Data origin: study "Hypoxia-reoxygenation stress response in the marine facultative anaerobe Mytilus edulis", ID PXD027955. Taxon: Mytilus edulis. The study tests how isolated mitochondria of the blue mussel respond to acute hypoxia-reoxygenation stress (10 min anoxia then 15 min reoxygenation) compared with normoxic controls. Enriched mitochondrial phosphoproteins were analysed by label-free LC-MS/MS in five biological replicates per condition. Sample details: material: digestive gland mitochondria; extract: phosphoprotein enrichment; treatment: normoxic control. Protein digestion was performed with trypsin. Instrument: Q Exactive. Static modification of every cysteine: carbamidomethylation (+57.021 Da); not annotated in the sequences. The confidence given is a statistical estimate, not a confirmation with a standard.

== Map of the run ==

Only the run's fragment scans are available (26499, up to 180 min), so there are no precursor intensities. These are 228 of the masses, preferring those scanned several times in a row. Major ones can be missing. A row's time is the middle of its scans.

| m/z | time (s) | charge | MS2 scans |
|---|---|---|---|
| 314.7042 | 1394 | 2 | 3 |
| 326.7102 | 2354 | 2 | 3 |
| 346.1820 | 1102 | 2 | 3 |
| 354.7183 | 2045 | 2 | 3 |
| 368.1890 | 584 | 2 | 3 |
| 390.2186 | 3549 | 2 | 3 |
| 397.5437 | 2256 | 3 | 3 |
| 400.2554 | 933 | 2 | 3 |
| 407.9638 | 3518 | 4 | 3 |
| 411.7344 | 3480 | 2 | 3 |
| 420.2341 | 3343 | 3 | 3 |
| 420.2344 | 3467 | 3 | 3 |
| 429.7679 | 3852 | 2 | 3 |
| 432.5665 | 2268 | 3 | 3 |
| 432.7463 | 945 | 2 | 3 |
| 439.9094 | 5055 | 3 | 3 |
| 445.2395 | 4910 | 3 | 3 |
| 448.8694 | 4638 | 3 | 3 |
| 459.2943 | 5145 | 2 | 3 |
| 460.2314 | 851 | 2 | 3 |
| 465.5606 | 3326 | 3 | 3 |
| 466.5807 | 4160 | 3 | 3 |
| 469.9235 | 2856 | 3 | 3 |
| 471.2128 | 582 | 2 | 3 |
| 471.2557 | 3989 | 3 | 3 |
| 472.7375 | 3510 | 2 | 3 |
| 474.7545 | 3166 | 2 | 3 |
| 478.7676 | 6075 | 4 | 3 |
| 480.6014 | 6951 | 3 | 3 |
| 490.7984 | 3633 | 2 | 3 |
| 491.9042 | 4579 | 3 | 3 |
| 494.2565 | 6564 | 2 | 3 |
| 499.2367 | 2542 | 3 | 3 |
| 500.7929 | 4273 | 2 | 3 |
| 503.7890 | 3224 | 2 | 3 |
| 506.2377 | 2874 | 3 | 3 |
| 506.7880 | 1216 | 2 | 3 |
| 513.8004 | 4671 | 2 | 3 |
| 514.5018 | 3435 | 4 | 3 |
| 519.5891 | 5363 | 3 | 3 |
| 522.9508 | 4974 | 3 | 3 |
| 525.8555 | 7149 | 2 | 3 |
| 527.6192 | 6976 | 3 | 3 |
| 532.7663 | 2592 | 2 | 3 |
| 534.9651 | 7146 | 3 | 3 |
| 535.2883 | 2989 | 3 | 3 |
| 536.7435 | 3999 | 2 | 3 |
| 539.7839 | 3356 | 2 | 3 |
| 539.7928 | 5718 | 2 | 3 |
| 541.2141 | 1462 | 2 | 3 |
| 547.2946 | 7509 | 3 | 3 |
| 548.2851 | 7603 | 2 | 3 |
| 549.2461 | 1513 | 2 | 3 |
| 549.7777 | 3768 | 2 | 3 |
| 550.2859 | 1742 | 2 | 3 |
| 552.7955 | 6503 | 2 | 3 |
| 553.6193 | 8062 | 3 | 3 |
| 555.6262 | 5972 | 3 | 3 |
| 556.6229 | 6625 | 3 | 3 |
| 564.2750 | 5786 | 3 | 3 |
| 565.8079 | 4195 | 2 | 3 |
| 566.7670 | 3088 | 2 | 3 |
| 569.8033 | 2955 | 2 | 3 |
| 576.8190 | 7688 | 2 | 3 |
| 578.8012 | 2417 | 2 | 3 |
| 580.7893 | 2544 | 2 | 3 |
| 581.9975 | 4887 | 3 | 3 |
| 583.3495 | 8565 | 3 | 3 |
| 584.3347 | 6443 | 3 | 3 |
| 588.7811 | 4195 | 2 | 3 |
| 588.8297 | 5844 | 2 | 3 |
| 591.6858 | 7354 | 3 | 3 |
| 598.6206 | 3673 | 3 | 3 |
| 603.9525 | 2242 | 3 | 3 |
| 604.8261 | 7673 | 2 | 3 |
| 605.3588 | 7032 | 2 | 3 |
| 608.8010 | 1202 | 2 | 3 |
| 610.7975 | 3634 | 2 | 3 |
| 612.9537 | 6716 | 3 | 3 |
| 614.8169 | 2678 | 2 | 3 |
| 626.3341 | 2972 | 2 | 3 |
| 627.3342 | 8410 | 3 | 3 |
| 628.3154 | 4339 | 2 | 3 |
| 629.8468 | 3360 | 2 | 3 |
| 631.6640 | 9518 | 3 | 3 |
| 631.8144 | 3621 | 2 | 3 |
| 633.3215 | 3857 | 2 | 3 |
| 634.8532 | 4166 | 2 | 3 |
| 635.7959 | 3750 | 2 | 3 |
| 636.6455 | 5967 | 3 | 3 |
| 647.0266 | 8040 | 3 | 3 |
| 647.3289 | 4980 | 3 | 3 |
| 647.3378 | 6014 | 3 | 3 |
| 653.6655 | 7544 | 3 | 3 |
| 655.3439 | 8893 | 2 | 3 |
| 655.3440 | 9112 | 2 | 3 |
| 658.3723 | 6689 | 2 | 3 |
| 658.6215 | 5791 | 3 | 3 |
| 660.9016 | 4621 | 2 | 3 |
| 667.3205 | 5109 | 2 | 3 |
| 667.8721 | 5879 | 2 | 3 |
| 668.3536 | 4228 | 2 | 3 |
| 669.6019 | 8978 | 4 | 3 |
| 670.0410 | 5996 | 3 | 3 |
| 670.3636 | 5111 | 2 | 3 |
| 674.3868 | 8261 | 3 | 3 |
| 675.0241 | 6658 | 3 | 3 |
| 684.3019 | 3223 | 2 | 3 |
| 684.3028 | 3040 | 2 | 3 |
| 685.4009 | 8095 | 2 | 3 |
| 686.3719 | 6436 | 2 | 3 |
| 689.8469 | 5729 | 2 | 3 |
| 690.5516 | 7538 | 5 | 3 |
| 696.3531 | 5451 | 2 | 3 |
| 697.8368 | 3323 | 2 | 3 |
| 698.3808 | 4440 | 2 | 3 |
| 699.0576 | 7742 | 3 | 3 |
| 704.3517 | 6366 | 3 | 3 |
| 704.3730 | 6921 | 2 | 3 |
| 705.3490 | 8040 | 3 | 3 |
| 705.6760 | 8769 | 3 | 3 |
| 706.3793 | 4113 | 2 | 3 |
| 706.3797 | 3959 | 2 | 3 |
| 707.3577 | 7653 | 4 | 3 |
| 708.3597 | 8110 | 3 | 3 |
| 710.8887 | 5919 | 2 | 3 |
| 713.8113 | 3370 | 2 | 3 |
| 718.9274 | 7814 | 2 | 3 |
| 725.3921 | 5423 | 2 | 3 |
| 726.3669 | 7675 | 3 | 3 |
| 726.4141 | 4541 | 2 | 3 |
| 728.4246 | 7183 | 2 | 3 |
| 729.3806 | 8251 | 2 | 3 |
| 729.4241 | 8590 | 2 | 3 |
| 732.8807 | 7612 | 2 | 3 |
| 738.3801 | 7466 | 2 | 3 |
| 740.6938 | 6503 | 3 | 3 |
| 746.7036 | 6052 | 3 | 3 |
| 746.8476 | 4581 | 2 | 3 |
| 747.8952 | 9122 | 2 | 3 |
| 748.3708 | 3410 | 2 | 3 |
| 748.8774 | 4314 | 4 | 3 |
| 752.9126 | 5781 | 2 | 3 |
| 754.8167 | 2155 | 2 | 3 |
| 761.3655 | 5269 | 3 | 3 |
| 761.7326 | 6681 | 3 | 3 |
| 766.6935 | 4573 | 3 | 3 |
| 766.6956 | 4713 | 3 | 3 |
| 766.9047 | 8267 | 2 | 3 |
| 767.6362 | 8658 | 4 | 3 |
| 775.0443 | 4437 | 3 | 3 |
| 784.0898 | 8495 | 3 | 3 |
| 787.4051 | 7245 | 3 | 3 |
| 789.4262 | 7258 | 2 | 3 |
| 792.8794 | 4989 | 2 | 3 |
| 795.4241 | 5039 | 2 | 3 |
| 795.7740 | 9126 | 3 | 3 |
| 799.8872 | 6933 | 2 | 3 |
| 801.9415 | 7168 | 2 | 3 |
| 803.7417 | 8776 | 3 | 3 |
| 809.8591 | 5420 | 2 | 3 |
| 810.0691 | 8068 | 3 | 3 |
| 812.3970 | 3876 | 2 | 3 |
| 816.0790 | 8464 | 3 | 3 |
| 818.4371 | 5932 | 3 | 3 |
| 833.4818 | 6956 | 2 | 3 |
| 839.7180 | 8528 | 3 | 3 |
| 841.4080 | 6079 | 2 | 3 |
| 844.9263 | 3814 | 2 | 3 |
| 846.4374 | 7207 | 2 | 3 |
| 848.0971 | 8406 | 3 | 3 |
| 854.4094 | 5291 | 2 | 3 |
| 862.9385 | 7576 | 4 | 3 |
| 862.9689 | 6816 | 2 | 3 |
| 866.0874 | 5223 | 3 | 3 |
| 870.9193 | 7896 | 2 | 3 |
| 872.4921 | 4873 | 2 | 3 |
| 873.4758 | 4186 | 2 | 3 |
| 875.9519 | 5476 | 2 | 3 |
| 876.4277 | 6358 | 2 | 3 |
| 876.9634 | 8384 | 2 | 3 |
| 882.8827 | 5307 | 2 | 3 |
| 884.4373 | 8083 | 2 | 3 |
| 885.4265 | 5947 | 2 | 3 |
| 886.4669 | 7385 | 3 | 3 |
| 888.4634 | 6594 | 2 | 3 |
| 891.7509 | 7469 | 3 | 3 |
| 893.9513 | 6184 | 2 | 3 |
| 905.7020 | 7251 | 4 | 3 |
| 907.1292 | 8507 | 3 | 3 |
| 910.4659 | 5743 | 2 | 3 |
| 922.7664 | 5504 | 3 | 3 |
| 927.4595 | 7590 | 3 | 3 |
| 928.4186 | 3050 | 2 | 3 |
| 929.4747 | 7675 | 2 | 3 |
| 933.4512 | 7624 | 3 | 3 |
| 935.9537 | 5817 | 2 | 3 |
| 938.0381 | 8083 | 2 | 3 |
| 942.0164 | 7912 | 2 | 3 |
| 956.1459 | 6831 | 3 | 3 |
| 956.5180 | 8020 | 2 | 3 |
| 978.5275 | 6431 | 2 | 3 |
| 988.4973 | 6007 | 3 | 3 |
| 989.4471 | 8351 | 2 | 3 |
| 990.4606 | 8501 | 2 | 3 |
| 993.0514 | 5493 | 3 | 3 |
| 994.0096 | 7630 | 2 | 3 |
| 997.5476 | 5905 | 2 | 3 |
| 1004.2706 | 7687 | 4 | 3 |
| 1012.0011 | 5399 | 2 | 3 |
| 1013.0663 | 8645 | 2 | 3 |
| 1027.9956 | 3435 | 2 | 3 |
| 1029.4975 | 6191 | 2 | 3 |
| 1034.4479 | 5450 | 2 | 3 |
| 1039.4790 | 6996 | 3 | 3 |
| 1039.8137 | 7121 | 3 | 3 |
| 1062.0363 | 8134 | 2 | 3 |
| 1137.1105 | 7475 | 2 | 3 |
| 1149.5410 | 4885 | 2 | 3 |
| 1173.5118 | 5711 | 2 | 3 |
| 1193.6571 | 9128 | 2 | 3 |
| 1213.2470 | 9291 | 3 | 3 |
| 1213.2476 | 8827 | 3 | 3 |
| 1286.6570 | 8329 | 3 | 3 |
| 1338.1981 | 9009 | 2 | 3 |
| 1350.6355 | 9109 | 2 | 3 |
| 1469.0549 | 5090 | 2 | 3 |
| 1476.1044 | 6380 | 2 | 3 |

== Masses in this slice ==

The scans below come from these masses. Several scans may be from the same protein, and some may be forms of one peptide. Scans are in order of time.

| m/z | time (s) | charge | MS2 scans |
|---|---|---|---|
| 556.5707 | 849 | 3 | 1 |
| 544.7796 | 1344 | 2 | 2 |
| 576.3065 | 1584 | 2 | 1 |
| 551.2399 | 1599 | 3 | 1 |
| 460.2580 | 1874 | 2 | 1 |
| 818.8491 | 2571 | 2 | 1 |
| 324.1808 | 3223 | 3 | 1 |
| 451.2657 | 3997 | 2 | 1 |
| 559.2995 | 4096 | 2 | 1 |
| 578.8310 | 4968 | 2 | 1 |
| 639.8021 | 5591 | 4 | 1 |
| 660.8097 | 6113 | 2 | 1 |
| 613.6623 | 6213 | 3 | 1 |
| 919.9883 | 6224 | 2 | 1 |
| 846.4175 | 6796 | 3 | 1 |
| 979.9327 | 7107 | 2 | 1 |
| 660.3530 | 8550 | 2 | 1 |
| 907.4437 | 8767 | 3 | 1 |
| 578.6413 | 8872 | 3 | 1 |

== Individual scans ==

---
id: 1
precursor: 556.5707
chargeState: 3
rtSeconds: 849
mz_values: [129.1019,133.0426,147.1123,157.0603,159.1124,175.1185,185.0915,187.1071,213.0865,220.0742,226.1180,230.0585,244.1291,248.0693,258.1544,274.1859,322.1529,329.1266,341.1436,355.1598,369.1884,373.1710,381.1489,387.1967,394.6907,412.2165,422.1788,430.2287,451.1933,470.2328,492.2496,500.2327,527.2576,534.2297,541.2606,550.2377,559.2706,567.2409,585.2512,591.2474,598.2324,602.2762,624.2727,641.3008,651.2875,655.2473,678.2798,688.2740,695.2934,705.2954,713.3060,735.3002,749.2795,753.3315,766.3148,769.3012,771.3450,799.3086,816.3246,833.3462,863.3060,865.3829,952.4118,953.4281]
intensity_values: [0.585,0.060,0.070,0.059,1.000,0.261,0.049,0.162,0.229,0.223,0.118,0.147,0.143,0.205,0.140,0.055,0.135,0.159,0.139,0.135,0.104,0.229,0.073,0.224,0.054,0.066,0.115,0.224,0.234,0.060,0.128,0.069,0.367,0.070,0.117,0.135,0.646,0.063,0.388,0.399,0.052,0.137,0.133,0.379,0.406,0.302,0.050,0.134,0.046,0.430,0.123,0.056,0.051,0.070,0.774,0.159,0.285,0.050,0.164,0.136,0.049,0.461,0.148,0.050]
Sequence: SVKDEPDQNGM[+15.9949]EM[+15.9949]R (prob. 0.99)
From: Chromo domain-containing protein (MEDL_28068, A0A8S3S538)
Fragment matches:
* 175.12 = y1 +R
* 322.15 = y2 +M[+15.9949]
* 451.19 = y3 +E
* 598.23 = y4 +M[+15.9949]
* 655.25 = y5 +G
* 769.30 = y6 +N
* 187.11 = b2 +SV
* 430.23 = b4 +KD
* 559.27 = b5 +E
* 771.35 = b7 +PD
* 258.15 = y2-CH4SO
* 387.20 = y3-CH4SO
* 534.23 = y4-CH4SO
* 705.30 = y6-CH4SO
* 412.22 = b4-H2O
* 541.26 = b5-H2O
* 753.33 = b7-H2O
* 159.11 = a2
* 341.14 = internal PDQ
* 355.16 = internal KDE-H2O
* 373.17 = internal KDE

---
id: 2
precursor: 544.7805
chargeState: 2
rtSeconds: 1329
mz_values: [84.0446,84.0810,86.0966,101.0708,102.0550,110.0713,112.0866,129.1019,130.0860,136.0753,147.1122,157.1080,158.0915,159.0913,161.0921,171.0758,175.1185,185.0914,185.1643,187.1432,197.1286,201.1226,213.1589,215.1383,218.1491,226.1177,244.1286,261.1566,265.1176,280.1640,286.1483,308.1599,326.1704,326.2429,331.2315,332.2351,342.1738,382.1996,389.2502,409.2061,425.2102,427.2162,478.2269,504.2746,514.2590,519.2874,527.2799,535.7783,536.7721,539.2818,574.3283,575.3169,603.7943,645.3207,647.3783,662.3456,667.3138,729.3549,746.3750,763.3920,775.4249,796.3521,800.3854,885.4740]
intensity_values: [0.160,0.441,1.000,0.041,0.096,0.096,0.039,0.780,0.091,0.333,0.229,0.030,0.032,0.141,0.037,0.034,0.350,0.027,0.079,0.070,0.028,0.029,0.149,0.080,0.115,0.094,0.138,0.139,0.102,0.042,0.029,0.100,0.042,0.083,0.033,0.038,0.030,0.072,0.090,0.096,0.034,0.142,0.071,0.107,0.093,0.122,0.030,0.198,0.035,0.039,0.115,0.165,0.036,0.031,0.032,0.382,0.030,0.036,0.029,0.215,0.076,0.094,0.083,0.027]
Sequence: [-17.0265]-QTLTSADKNK (prob. 0.99)
From: Delta-1-pyrroline-5-carboxylate synthase (MEDL_37784, A0A8S3T1Z1)
Fragment matches:
* 147.11 = y1 +K
* 261.16 = y2 +N
* 389.25 = y3 +K
* 504.27 = y4 +D
* 575.32 = y5 +A
* 662.35 = y6 +S
* 763.39 = y7 +T
* 382.20 = y7++
* 326.17 = b3 +[-17.0265]-QTL
* 427.22 = b4 +T
* 129.10 = y1-H2O
* 130.09 = y1-NH3
* 244.13 = y2-NH3
* 645.32 = y6-NH3
* 746.38 = y7-NH3
* 308.16 = b3-H2O
* 409.21 = b4-H2O
* 84.04 = a1
* 185.09 = a2
* 535.78 = prec-H2O++
* 187.14 = internal TL-CO
* 197.13 = internal TL-H2O
* 215.14 = internal TL
* 84.08 = Imm-K-NH3
* 86.10 = Imm-L/I
* 101.07 = Imm-Q

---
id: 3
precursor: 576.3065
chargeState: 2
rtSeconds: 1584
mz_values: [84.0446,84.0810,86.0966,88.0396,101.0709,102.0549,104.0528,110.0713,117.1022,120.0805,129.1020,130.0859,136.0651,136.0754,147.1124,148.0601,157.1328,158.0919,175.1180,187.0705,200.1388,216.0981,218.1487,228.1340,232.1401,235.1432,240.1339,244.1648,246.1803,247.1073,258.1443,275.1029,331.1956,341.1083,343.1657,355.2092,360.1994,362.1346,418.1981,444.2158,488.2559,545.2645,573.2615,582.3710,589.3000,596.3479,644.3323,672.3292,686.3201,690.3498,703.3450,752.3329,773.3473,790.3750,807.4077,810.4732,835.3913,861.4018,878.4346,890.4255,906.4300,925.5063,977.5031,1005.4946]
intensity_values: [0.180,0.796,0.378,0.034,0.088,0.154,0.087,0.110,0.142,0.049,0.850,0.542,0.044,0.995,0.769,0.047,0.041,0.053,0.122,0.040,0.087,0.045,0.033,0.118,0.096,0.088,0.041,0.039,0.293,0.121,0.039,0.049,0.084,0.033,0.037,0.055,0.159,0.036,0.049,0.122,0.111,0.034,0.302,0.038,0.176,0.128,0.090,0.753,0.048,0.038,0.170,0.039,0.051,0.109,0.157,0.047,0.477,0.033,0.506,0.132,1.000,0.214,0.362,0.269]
Sequence: RGTEEVYAVK (prob. 0.99)
From: Protein kinase C (MEDL_35234, A0A8S3SYU1)
Fragment matches:
* 147.11 = y1 +K
* 246.18 = y2 +V
* 444.22 = b4
* 573.26 = b5 +E
* 672.33 = b6 +V
* 835.39 = b7 +Y
* 418.20 = b7++
* 906.43 = b8 +A
* 1005.49 = b9 +V
* 129.10 = y1-H2O
* 130.09 = y1-NH3
* 545.26 = a5
* 644.33 = a6
* 878.43 = a8
* 977.50 = a9
* 84.04 = Imm-E-H2O
* 84.08 = Imm-K-NH3
* 102.05 = Imm-E
* 136.08 = Imm-Y

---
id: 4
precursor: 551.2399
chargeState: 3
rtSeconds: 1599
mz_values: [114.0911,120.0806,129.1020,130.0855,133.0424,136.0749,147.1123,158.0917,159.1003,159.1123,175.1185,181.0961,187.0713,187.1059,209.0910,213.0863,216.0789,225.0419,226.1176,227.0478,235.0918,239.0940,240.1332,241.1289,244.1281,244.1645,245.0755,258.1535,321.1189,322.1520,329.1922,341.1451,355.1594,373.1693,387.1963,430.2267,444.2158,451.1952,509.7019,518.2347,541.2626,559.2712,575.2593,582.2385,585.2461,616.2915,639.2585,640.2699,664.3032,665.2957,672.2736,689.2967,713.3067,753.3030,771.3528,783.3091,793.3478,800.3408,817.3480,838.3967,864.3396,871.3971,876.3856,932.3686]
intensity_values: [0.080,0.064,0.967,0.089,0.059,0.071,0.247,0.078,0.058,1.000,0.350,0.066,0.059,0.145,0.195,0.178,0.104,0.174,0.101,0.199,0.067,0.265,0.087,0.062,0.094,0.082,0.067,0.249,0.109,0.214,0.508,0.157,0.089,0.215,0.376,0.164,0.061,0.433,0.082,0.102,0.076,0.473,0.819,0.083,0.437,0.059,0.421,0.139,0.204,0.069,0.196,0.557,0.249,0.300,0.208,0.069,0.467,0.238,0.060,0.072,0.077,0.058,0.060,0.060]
Against scan 1, this peptide measures about 15.99 Da lighter. The peaks in common include scan 1's b2, b4, b5, b7, y1, y2 and y3. Moved by the same mass: that scan's y4 to 582.24, y5 to 639.26, y6 to 753.30.
Sequence: SVKDEPDQNGMEM[+15.9949]R (prob. 0.98)
From: Chromo domain-containing protein (MEDL_28068, A0A8S3S538)
Fragment matches:
* 175.12 = y1 +R
* 322.15 = y2 +M[+15.9949]
* 451.20 = y3 +E
* 582.24 = y4 +M
* 639.26 = y5 +G
* 753.30 = y6 +N
* 187.11 = b2 +SV
* 430.23 = b4 +KD
* 559.27 = b5 +E
* 771.35 = b7 +PD
* 158.09 = y1-NH3
* 258.15 = y2-CH4SO
* 387.20 = y3-CH4SO
* 518.23 = y4-CH4SO
* 575.26 = y5-CH4SO
* 864.34 = y7-NH3
* 541.26 = b5-H2O
* 159.11 = a2
* 341.15 = internal PDQ
* 355.16 = internal KDE-H2O
* 373.17 = internal KDE

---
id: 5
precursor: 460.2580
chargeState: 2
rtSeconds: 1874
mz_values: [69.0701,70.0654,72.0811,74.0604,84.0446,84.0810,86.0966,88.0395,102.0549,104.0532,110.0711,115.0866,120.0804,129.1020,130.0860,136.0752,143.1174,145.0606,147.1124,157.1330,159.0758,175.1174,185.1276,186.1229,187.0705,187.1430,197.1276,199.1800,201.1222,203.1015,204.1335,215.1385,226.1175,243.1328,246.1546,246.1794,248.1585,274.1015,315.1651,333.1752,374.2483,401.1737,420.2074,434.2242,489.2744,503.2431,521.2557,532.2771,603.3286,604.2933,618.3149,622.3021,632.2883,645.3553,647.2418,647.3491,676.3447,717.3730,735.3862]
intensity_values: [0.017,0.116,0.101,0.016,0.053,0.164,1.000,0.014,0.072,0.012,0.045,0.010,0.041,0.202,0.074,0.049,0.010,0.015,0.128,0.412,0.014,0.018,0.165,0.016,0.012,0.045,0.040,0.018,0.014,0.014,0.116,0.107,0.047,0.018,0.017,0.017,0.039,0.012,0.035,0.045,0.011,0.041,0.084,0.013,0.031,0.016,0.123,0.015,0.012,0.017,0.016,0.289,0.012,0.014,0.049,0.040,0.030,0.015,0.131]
Sequence: ALITTSEGK (prob. 0.99)
From: ECI1_2 (MEDL_64476, A0A8S3V8X7)
Fragment matches:
* 147.11 = y1 +K
* 204.13 = y2 +G
* 333.18 = y3 +E
* 420.21 = y4 +S
* 521.26 = y5 +T
* 622.30 = y6 +T
* 735.39 = y7 +I
* 185.13 = b2 +AL
* 129.10 = y1-H2O
* 130.09 = y1-NH3
* 186.12 = y2-H2O
* 315.17 = y3-H2O
* 503.24 = y5-H2O
* 604.29 = y6-H2O
* 717.37 = y7-H2O
* 157.13 = a2
* 159.08 = internal EG-CO
* 187.07 = internal EG
* 187.14 = internal IT-CO
* 197.13 = internal IT-H2O
* 203.10 = internal TT
* 215.14 = internal IT
* 274.10 = internal SEG
* 74.06 = Imm-T
* 84.04 = Imm-E-H2O
* 84.08 = Imm-K-NH3
* 86.10 = Imm-L/I
* 102.05 = Imm-E

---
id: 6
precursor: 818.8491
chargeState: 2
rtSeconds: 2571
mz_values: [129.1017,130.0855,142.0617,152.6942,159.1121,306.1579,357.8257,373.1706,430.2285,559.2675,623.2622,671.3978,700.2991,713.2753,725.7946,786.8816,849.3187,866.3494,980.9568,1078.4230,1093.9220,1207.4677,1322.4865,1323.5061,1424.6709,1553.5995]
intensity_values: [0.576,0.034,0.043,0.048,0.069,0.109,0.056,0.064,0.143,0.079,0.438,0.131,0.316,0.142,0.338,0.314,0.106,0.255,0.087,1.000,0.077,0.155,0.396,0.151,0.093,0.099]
Sequence: SVKDEPDQN[+0.9840]GMEMR (prob. 0.98)
From: Chromo domain-containing protein (MEDL_28068, A0A8S3S538)
Fragment matches:
* 306.16 = y2 +MR
* 623.26 = y5 +GME
* 866.35 = y7 +QN[+0.9840]
* 1078.42 = y9 +PD
* 1207.47 = y10 +E
* 1322.49 = y11 +D
* 725.79 = y12++ +K
* 430.23 = b4
* 559.27 = b5 +E
* 849.32 = y7-NH3
* 159.11 = a2
* 373.17 = internal KDE

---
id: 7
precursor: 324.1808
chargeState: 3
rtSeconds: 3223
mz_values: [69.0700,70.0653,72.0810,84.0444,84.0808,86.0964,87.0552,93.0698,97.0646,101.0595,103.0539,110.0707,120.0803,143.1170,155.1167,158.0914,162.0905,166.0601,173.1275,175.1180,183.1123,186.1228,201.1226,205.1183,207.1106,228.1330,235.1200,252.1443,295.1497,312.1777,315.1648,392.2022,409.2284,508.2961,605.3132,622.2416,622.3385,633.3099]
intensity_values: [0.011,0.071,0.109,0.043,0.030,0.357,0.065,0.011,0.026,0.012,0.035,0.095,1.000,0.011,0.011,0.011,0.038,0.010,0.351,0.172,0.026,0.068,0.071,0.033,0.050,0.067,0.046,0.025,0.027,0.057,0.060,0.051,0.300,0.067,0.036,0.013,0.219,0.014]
Sequence: FSINVPHR selected as M+1 (prob. 0.99)
From: Protein kinase C (MEDL_35234, A0A8S3SYU1)
Fragment matches:
* 175.12 = y1 +R
* 312.18 = y2 +H
* 409.23 = y3 +P
* 205.12 = y3++
* 508.30 = y4 +V
* 622.34 = y5 +N
* 158.09 = y1-NH3
* 295.15 = y2-NH3
* 392.20 = y3-NH3
* 605.31 = y5-NH3
* 207.11 = a2
* 173.13 = internal SI-CO
* 183.11 = internal SI-H2O
* 201.12 = internal SI
* 228.13 = internal IN
* 235.12 = internal PH
* 315.16 = internal SIN
* 70.07 = Imm-P
* 72.08 = Imm-V
* 86.10 = Imm-L/I
* 87.06 = Imm-N
* 110.07 = Imm-H
* 120.08 = Imm-F

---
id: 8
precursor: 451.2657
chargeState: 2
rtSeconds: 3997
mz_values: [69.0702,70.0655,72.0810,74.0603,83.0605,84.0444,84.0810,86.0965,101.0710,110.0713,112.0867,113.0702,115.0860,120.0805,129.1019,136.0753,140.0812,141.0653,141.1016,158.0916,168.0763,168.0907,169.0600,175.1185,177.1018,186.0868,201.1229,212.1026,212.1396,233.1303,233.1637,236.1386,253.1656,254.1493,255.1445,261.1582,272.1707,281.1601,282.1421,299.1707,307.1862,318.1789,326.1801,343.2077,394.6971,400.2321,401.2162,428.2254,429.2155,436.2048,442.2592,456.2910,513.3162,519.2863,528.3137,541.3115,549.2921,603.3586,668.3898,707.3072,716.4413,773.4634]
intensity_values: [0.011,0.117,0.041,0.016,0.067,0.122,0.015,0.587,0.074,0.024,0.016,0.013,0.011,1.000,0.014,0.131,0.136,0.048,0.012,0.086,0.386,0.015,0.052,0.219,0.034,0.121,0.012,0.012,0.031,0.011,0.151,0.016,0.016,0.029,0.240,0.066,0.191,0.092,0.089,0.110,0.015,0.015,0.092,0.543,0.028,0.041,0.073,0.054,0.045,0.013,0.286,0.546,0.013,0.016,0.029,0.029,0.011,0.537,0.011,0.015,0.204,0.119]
Sequence: QGLFIAPR (prob. 0.99)
From: Delta-1-pyrroline-5-carboxylate synthase (MEDL_37784, A0A8S3T1Z1)
Fragment matches:
* 175.12 = y1 +R
* 272.17 = y2 +P
* 343.21 = y3 +A
* 456.29 = y4 +I
* 603.36 = y5 +F
* 716.44 = y6 +L
* 773.46 = y7 +G
* 186.09 = b2 +QG
* 299.17 = b3 +L
* 255.14 = y2-NH3
* 326.18 = y3-NH3
* 168.08 = b2-H2O
* 169.06 = b2-NH3
* 281.16 = b3-H2O
* 282.14 = b3-NH3
* 428.23 = b4-H2O
* 429.22 = b4-NH3
* 541.31 = b5-H2O
* 101.07 = a1
* 158.09 = a2
* 442.26 = prec-H2O++
* 233.16 = internal LF-CO
* 261.16 = internal LF
* 318.18 = internal GLF
* 70.07 = Imm-P
* 84.04 = Imm-Q-NH3
* 86.10 = Imm-L/I
* 112.09 = Imm-R-NH3
* 120.08 = Imm-F

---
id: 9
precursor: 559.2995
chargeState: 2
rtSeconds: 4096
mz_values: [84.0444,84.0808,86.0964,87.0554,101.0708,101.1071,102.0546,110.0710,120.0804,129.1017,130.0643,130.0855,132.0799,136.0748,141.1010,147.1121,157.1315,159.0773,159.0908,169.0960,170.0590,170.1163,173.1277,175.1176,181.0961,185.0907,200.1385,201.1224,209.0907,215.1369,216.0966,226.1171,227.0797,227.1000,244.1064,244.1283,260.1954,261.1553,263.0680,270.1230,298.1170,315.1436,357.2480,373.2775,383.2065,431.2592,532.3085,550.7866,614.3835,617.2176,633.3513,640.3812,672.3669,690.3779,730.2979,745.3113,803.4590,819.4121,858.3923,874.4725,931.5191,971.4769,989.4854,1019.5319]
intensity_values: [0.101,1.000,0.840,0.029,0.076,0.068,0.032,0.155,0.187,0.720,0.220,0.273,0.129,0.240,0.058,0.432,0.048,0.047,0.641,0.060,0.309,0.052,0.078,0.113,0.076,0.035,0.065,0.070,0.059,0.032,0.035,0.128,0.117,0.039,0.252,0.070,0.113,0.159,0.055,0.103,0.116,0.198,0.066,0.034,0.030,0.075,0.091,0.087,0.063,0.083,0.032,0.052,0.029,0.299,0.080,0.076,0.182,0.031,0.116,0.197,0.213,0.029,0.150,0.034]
Sequence: WGALGTTGLNK (prob. 0.90)
From: AQP4 (MEDL_45480, A0A8S3TND3)
Fragment matches:
* 147.11 = y1 +K
* 261.16 = y2 +N
* 431.26 = y4 +GL
* 532.31 = y5 +T
* 633.35 = y6 +T
* 690.38 = y7 +G
* 803.46 = y8 +L
* 931.52 = y10 +GA
* 244.11 = b2 +WG
* 315.14 = b3 +A
* 971.48 = b10
* 129.10 = y1-H2O
* 130.09 = y1-NH3
* 244.13 = y2-NH3
* 672.37 = y7-H2O
* 550.79 = prec-NH3++
* 159.08 = internal GT
* 84.08 = Imm-K-NH3
* 86.10 = Imm-L/I
* 87.06 = Imm-N
* 101.11 = Imm-K
* 159.09 = Imm-W

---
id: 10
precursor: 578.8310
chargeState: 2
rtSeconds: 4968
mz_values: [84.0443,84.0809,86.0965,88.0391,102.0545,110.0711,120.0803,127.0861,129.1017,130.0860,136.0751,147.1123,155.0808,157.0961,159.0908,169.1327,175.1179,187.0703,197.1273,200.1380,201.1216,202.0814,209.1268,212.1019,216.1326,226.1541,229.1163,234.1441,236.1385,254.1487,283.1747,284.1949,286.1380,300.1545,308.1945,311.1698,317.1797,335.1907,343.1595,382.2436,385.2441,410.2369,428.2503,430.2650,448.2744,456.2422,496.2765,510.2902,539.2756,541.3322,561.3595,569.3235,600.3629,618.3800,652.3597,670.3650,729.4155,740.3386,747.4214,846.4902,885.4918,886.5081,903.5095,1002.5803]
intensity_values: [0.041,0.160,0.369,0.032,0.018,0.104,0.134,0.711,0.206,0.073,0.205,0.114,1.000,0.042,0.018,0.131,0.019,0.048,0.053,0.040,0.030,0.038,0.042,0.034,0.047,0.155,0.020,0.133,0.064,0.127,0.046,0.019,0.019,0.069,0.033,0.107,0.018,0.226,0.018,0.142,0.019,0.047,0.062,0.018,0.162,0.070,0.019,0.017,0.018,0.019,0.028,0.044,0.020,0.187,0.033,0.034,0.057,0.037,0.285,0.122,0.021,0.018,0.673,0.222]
Sequence: GPVGVEGLLTSK (prob. 0.99)
From: Delta-1-pyrroline-5-carboxylate synthase (MEDL_37784, A0A8S3T1Z1)
Fragment matches:
* 147.11 = y1 +K
* 234.14 = y2 +S
* 335.19 = y3 +T
* 448.27 = y4 +L
* 561.36 = y5 +L
* 618.38 = y6 +G
* 747.42 = y7 +E
* 846.49 = y8 +V
* 903.51 = y9 +G
* 1002.58 = y10 +V
* 155.08 = b2 +GP
* 254.15 = b3 +V
* 311.17 = b4 +G
* 410.24 = b5 +V
* 539.28 = b6 +E
* 129.10 = y1-H2O
* 130.09 = y1-NH3
* 216.13 = y2-H2O
* 317.18 = y3-H2O
* 430.27 = y4-H2O
* 600.36 = y6-H2O
* 729.42 = y7-H2O
* 885.49 = y9-H2O
* 236.14 = b3-H2O
* 127.09 = a2
* 226.15 = a3
* 283.17 = a4
* 382.24 = a5
* 157.10 = internal VG
* 169.13 = internal PV-CO
* 187.07 = internal EG
* 197.13 = internal PV
* 201.12 = internal VE-CO
* 229.12 = internal VE
* 284.19 = internal GLL
* 286.14 = internal GVE
* 300.15 = internal EGL
* 343.16 = internal GVEG
* 385.24 = internal GLLT
* 84.04 = Imm-E-H2O
* 84.08 = Imm-K-NH3
* 86.10 = Imm-L/I
* 102.05 = Imm-E

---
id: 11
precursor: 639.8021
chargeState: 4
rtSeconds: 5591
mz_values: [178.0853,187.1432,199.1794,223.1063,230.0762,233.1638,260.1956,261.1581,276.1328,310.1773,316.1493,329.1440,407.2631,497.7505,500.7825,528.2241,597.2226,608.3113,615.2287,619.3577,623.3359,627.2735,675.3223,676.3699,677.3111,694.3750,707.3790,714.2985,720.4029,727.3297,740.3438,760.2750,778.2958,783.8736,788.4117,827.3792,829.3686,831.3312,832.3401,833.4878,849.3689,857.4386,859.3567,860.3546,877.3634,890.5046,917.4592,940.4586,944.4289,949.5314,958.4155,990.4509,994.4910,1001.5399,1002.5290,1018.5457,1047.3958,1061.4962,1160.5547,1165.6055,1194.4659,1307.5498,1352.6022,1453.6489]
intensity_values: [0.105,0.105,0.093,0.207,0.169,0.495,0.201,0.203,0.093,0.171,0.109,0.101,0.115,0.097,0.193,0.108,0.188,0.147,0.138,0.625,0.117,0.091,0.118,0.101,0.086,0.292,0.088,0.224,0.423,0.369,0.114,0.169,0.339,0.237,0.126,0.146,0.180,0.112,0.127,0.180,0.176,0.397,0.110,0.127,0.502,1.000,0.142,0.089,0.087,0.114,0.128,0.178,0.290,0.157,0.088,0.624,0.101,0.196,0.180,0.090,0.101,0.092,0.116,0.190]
Sequence: YSSSHTDVIITDNEHYASEFLK (prob. 0.99)
From: Delta-1-pyrroline-5-carboxylate synthase (MEDL_37784, A0A8S3T1Z1)
Fragment matches:
* 260.20 = y2 +LK
* 407.26 = y3 +F
* 623.34 = y5 +SE
* 694.38 = y6 +A
* 857.44 = y7 +Y
* 994.49 = y8 +H
* 497.75 = y8++
* 1352.60 = y11 +DNE
* 1453.65 = y12 +T
* 727.33 = y12++
* 783.87 = y13++ +I
* 778.30 = b7
* 877.36 = b8 +V
* 990.45 = b9 +I
* 859.36 = b8-H2O
* 958.42 = b17-H2O++
* 223.11 = a2
* 849.37 = a8
* 316.15 = internal TDV

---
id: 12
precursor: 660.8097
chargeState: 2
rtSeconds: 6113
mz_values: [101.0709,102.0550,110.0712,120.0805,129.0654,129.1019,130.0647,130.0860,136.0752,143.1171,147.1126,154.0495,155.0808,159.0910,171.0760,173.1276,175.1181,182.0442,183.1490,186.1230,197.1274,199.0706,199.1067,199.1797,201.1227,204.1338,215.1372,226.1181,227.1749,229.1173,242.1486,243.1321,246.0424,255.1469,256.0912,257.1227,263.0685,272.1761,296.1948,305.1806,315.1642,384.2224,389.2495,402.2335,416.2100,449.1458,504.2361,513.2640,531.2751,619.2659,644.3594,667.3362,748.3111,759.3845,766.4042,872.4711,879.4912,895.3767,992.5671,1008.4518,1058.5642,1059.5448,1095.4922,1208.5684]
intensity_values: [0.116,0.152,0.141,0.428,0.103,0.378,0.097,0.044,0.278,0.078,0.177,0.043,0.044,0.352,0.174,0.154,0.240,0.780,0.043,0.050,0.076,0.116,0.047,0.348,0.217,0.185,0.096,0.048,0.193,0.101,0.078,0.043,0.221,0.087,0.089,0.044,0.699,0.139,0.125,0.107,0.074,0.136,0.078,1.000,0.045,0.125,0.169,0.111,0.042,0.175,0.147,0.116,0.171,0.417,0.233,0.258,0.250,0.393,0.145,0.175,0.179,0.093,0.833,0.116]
Sequence: DM[+15.9949]WIDLEPTGK (prob. 0.99)
From: Protein kinase C (MEDL_35234, A0A8S3SYU1)
Fragment matches:
* 147.11 = y1 +K
* 204.13 = y2 +G
* 305.18 = y3 +T
* 402.23 = y4 +P
* 531.28 = y5 +E
* 644.36 = y6 +L
* 759.38 = y7 +D
* 872.47 = y8 +I
* 263.07 = b2 +DM[+15.9949]
* 449.15 = b3 +W
* 129.10 = y1-H2O
* 130.09 = y1-NH3
* 186.12 = y2-H2O
* 384.22 = y4-H2O
* 513.26 = y5-H2O
* 199.07 = b2-CH4SO
* 102.06 = Imm-E
* 159.09 = Imm-W

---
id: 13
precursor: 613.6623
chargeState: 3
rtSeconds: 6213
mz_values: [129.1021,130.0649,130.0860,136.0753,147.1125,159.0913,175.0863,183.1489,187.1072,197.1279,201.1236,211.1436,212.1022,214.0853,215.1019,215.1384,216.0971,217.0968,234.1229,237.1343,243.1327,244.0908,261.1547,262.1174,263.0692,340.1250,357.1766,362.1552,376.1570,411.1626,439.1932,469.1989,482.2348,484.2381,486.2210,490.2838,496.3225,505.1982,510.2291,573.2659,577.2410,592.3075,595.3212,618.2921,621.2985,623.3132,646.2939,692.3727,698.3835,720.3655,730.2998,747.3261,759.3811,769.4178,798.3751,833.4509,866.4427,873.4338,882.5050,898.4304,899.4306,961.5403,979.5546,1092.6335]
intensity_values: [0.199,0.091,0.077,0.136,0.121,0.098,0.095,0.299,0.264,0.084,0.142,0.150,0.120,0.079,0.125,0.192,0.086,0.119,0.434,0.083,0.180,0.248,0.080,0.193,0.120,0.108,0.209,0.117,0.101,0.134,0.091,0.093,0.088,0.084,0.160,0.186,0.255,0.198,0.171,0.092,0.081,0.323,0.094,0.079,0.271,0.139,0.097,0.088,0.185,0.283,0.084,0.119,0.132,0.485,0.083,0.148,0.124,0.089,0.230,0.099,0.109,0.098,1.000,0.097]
Sequence: NFNELEIPLASDHVLK (prob. 0.99)
From: Chromo domain-containing protein (MEDL_28068, A0A8S3S538)
Fragment matches:
* 147.11 = y1 +K
* 496.32 = y4 +HVL
* 698.38 = y6 +SD
* 769.42 = y7 +A
* 882.51 = y8 +L
* 979.55 = y9 +P
* 490.28 = y9++
* 1092.63 = y10 +I
* 262.12 = b2 +NF
* 376.16 = b3 +N
* 505.20 = b4 +E
* 618.29 = b5 +L
* 747.33 = b6 +E
* 129.10 = y1-H2O
* 130.09 = y1-NH3
* 961.54 = y9-H2O
* 730.30 = b6-NH3
* 234.12 = a2
* 340.13 = internal SDH
* 357.18 = internal NEL
* 411.16 = internal ASDH
* 439.19 = internal SDHV
* 484.24 = internal PLASD
* 486.22 = internal NELE
* 621.30 = internal PLASDH

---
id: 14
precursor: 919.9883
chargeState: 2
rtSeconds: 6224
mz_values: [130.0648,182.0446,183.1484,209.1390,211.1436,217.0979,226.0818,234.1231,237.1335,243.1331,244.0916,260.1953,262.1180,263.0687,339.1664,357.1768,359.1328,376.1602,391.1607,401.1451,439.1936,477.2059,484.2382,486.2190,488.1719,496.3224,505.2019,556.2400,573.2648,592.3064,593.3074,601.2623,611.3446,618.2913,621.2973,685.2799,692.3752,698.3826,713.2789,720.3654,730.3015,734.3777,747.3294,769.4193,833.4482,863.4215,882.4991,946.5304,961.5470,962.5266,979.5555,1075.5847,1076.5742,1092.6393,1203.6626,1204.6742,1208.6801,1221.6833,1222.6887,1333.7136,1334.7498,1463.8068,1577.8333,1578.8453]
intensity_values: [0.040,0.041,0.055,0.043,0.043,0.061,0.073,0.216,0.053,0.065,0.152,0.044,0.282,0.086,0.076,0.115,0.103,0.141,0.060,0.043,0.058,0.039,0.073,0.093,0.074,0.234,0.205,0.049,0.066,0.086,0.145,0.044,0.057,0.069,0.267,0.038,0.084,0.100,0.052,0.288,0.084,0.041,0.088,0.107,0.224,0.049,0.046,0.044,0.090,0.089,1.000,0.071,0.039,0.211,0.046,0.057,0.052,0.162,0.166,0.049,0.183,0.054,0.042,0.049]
The same neutral mass as scan 13, at another charge and at about the same time. Shared peaks include that scan's b5, b6, y4, y6, y7, y8, y9 and y10.
Sequence: NFNELEIPLASDHVLK (prob. 0.99)
From: Chromo domain-containing protein (MEDL_28068, A0A8S3S538)
Fragment matches:
* 260.20 = y2 +LK
* 496.32 = y4 +HV
* 611.34 = y5 +D
* 698.38 = y6 +S
* 769.42 = y7 +A
* 882.50 = y8 +L
* 979.56 = y9 +P
* 1092.64 = y10 +I
* 1221.68 = y11 +E
* 1334.75 = y12 +L
* 1463.81 = y13 +E
* 1577.83 = y14 +N
* 262.12 = b2 +NF
* 376.16 = b3 +N
* 505.20 = b4 +E
* 618.29 = b5 +L
* 747.33 = b6 +E
* 961.55 = y9-H2O
* 962.53 = y9-NH3
* 1203.66 = y11-H2O
* 359.13 = b3-NH3
* 488.17 = b4-NH3
* 601.26 = b5-NH3
* 730.30 = b6-NH3
* 234.12 = a2
* 477.21 = a4
* 183.15 = internal IP-CO
* 209.14 = internal HV-CO
* 211.14 = internal IP
* 226.08 = internal NE-H2O
* 237.13 = internal HV
* 243.13 = internal EL
* 244.09 = internal NE
* 339.17 = internal NEL-H2O
* 357.18 = internal NEL
* 391.16 = internal FNE
* 439.19 = internal SDHV
* 484.24 = internal PLASD
* 486.22 = internal NELE
* 621.30 = internal PLASDH
* 1204.67 = y11-H2O isotope
* 1222.69 = y11 isotope
* 1578.85 = y14 isotope

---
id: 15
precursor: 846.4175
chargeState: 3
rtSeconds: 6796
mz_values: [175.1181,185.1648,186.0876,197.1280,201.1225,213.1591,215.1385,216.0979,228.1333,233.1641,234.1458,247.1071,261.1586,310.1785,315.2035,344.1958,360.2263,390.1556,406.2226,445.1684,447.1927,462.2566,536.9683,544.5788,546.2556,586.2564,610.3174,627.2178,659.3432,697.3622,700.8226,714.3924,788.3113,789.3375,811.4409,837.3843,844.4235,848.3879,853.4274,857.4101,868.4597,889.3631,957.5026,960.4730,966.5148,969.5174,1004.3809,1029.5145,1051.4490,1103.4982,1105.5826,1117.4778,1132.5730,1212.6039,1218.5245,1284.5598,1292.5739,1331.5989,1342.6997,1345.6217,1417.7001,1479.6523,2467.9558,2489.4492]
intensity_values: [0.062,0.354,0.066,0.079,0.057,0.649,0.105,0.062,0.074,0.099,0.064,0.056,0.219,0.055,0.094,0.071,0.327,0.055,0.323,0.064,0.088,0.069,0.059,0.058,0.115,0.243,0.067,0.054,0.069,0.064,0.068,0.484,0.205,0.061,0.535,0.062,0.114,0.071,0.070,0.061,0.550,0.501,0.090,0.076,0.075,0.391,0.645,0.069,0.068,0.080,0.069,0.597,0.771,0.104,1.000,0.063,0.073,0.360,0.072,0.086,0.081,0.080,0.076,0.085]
Sequence: ADLM[+15.9949]VLM[+15.9949]TDVNGIYTGPPGQIGSR (prob. 0.90)
From: Delta-1-pyrroline-5-carboxylate synthase (MEDL_37784, A0A8S3T1Z1)
Fragment matches:
* 175.12 = y1 +R
* 714.39 = y7
* 811.44 = y8 +P
* 406.22 = y8++
* 868.46 = y9 +G
* 969.52 = y10 +T
* 1132.57 = y11 +Y
* 447.19 = b4
* 546.26 = b5 +V
* 659.34 = b6 +L
* 1292.57 = b12
* 697.36 = y7-NH3
* 1103.50 = b10-H2O
* 1218.52 = b11-NH3

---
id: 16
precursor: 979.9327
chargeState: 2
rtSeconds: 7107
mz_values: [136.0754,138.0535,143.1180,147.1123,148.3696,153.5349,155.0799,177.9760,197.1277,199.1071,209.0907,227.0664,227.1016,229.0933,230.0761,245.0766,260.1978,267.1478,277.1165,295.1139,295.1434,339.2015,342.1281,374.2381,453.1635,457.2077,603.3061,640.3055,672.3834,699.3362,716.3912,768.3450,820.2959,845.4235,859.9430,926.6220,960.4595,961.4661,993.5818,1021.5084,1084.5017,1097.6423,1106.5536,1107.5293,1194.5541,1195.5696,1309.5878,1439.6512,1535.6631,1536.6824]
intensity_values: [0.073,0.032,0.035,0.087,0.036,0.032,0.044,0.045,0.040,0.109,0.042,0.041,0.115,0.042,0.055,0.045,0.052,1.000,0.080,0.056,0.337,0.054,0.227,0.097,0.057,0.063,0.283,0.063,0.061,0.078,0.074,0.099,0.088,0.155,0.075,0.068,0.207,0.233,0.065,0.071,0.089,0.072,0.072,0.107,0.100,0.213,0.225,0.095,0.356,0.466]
Sequence: FFEPEDSFDEINDNIK (prob. 0.99)
From: Lysine--tRNA ligase (MEDL_31504, A0A8S3SBV5)
Fragment matches:
* 147.11 = y1 +K
* 260.20 = y2 +I
* 374.24 = y3 +N
* 603.31 = y5 +ND
* 716.39 = y6 +I
* 960.46 = y8 +DE
* 1107.53 = y9 +F
* 1194.55 = y10 +S
* 1309.59 = y11 +D
* 768.35 = y13++ +PE
* 295.14 = b2 +FF
* 267.15 = a2
* 199.11 = internal EP-CO
* 209.09 = internal EP-H2O
* 227.07 = internal ED-H2O
* 227.10 = internal EP
* 230.08 = internal ND
* 245.08 = internal ED
* 277.12 = internal FE
* 342.13 = internal PED
* 961.47 = y8 isotope

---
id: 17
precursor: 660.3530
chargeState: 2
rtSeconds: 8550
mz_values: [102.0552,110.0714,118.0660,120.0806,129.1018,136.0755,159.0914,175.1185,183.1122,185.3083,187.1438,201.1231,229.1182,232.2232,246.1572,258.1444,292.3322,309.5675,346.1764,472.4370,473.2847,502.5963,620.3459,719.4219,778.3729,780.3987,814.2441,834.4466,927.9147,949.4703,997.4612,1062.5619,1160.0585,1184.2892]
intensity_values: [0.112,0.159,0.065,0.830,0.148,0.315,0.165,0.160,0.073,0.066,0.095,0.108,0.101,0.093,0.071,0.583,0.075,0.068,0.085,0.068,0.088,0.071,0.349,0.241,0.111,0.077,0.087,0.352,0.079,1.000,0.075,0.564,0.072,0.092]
Sequence: SGLIDDVFNLAR (prob. 0.99)
From: ENPEP (MEDL_47769, A0A8S3TXT3)
Fragment matches:
* 175.12 = y1 +R
* 246.16 = y2 +A
* 473.28 = y4 +NL
* 620.35 = y5 +F
* 719.42 = y6 +V
* 834.45 = y7 +D
* 949.47 = y8 +D
* 1062.56 = y9 +I
* 258.14 = b3 +SGL
* 201.12 = internal ID-CO
* 229.12 = internal ID
* 120.08 = Imm-F

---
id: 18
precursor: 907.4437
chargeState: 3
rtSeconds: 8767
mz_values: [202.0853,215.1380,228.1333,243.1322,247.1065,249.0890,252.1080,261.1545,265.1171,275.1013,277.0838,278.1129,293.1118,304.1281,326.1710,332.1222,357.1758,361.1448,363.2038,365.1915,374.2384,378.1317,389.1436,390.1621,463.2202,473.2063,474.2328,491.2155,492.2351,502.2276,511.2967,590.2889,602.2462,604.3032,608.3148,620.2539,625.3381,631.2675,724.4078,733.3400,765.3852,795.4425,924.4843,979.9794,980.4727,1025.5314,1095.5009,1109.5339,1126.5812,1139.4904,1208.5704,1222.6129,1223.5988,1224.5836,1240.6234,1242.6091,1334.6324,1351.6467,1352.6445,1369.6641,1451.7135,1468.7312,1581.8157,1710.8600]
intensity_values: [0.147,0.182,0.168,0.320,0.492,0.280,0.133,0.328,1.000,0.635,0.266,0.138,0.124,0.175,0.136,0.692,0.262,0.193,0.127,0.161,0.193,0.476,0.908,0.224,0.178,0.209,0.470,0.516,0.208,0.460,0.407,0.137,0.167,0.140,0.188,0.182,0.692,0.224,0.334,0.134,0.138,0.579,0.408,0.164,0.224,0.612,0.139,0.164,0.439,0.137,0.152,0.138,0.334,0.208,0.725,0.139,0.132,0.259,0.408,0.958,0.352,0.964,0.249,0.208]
Sequence: EYGGLELTM[+15.9949]EIVENTTEAVNHINK (prob. 0.99)
From: Delta-1-pyrroline-5-carboxylate synthase (MEDL_37784, A0A8S3T1Z1)
Fragment matches:
* 261.15 = y2 +NK
* 374.24 = y3 +I
* 511.30 = y4 +H
* 625.34 = y5 +N
* 724.41 = y6 +V
* 795.44 = y7 +A
* 924.48 = y8 +E
* 1025.53 = y9 +T
* 1126.58 = y10 +T
* 1240.62 = y11 +N
* 1369.66 = y12 +E
* 1468.73 = y13 +V
* 1581.82 = y14 +I
* 1710.86 = y15 +E
* 979.98 = y17++ +TM[+15.9949]
* 293.11 = b2 +EY
* 1139.49 = b10
* 1351.65 = b12 +IV
* 608.31 = y5-NH3
* 1222.61 = y11-H2O
* 1223.60 = y11-NH3
* 1352.64 = y12-NH3
* 1451.71 = y13-NH3
* 275.10 = b2-H2O
* 332.12 = b3-H2O
* 389.14 = b4-H2O
* 502.23 = b5-H2O
* 631.27 = b6-H2O
* 265.12 = a2
* 215.14 = internal LT
* 228.13 = internal IN
* 243.13 = internal LE
* 249.09 = internal TM[+15.9949]
* 252.11 = internal NH
* 277.08 = internal M[+15.9949]E
* 278.11 = internal YGG
* 357.18 = internal GGLE
* 365.19 = internal NHI
* 378.13 = internal TM[+15.9949]E
* 491.22 = internal ELTM[+15.9949]
* 980.47 = y17++ isotope

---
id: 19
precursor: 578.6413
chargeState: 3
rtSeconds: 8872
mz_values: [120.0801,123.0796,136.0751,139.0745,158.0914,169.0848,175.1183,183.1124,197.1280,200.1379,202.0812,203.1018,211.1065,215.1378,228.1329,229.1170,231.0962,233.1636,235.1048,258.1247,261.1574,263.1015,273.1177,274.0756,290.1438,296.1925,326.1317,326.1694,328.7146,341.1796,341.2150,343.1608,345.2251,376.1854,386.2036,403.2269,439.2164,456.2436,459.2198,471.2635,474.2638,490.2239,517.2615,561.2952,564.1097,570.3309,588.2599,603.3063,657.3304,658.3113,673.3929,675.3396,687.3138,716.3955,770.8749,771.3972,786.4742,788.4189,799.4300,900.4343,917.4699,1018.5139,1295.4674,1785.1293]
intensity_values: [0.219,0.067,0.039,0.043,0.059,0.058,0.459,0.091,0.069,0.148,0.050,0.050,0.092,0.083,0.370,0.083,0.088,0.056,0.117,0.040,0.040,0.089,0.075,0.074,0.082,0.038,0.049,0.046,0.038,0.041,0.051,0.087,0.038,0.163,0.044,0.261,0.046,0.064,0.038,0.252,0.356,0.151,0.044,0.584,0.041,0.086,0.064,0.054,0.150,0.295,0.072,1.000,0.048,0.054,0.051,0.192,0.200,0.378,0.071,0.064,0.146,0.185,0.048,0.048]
Sequence: LNIDFLTELNSALDR (prob. 0.99)
From: ECI1_2 (MEDL_64476, A0A8S3V8X7)
Fragment matches:
* 175.12 = y1 +R
* 290.14 = y2 +D
* 403.23 = y3 +L
* 474.26 = y4 +A
* 561.30 = y5 +S
* 675.34 = y6 +N
* 788.42 = y7 +L
* 917.47 = y8 +E
* 1018.51 = y9 +T
* 228.13 = b2 +LN
* 341.22 = b3 +I
* 456.24 = b4 +D
* 603.31 = b5 +F
* 716.40 = b6 +L
* 158.09 = y1-NH3
* 273.12 = y2-NH3
* 386.20 = y3-NH3
* 657.33 = y6-H2O
* 658.31 = y6-NH3
* 771.40 = y7-NH3
* 900.43 = y8-NH3
* 211.11 = b2-NH3
* 439.22 = b4-NH3
* 799.43 = b7-H2O
* 200.14 = a2
* 197.13 = internal LT-H2O
* 202.08 = internal NS
* 203.10 = internal TE-CO
* 215.14 = internal LT
* 229.12 = internal ID
* 231.10 = internal TE
* 233.16 = internal FL-CO
* 235.10 = internal DF-CO
* 261.16 = internal FL
* 263.10 = internal DF
* 343.16 = internal NID
* 376.19 = internal IDF
* 490.22 = internal NIDF
* 120.08 = Imm-F

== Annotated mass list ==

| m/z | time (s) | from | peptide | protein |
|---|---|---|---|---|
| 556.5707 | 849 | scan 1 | SVKDEPDQNGM[+15.9949]EM[+15.9949]R | Chromo domain-containing protein (A0A8S3S538) |
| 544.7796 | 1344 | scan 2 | [-17.0265]-QTLTSADKNK | Delta-1-pyrroline-5-carboxylate synthase (A0A8S3T1Z1) |
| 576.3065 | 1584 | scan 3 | RGTEEVYAVK | Protein kinase C (A0A8S3SYU1) |
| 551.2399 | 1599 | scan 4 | SVKDEPDQNGMEM[+15.9949]R | Chromo domain-containing protein (A0A8S3S538) |
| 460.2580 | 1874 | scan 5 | ALITTSEGK | ECI1_2 (A0A8S3V8X7) |
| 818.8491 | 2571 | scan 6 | SVKDEPDQN[+0.9840]GMEMR | Chromo domain-containing protein (A0A8S3S538) |
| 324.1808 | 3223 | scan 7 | FSINVPHR selected as M+1 | Protein kinase C (A0A8S3SYU1) |
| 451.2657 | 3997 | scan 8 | QGLFIAPR | Delta-1-pyrroline-5-carboxylate synthase (A0A8S3T1Z1) |
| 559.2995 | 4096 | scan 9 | WGALGTTGLNK | AQP4 (A0A8S3TND3) |
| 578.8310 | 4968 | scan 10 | GPVGVEGLLTSK | Delta-1-pyrroline-5-carboxylate synthase (A0A8S3T1Z1) |
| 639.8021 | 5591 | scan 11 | YSSSHTDVIITDNEHYASEFLK | Delta-1-pyrroline-5-carboxylate synthase (A0A8S3T1Z1) |
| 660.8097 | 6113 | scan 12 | DM[+15.9949]WIDLEPTGK | Protein kinase C (A0A8S3SYU1) |
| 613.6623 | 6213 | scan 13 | NFNELEIPLASDHVLK | Chromo domain-containing protein (A0A8S3S538) |
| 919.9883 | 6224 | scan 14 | NFNELEIPLASDHVLK | Chromo domain-containing protein (A0A8S3S538) |
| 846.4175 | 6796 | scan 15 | ADLM[+15.9949]VLM[+15.9949]TDVNGIYTGPPGQIGSR | Delta-1-pyrroline-5-carboxylate synthase (A0A8S3T1Z1) |
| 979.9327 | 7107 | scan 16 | FFEPEDSFDEINDNIK | Lysine--tRNA ligase (A0A8S3SBV5) |
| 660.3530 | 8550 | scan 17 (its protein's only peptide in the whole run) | SGLIDDVFNLAR | ENPEP (A0A8S3TXT3) (rests on one peptide) |
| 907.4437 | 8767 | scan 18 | EYGGLELTM[+15.9949]EIVENTTEAVNHINK | Delta-1-pyrroline-5-carboxylate synthase (A0A8S3T1Z1) |
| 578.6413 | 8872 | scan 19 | LNIDFLTELNSALDR | ECI1_2 (A0A8S3V8X7) |

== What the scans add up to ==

- Scans 1, 4, 6, 13 and 14: 2 peptides of Chromo domain-containing protein (MEDL_28068, A0A8S3S538). These scans cover residues 128-143 and 205-218 of its 455 residues.
- Scans 2, 8, 10, 11, 15 and 18: 6 peptides of Delta-1-pyrroline-5-carboxylate synthase (MEDL_37784, A0A8S3T1Z1). These scans cover residues 164-181, 279-302, 564-609 and 647-658 of its 705 residues.
- Scans 3, 7 and 12: 3 peptides of Protein kinase C (MEDL_35234, A0A8S3SYU1). These scans cover residues 112-122, 238-245 and 394-403 of its 712 residues.
- Scans 5 and 19: 2 peptides of ECI1_2 (MEDL_64476, A0A8S3V8X7). These scans cover residues 28-42 and 51-59 of its 228 residues.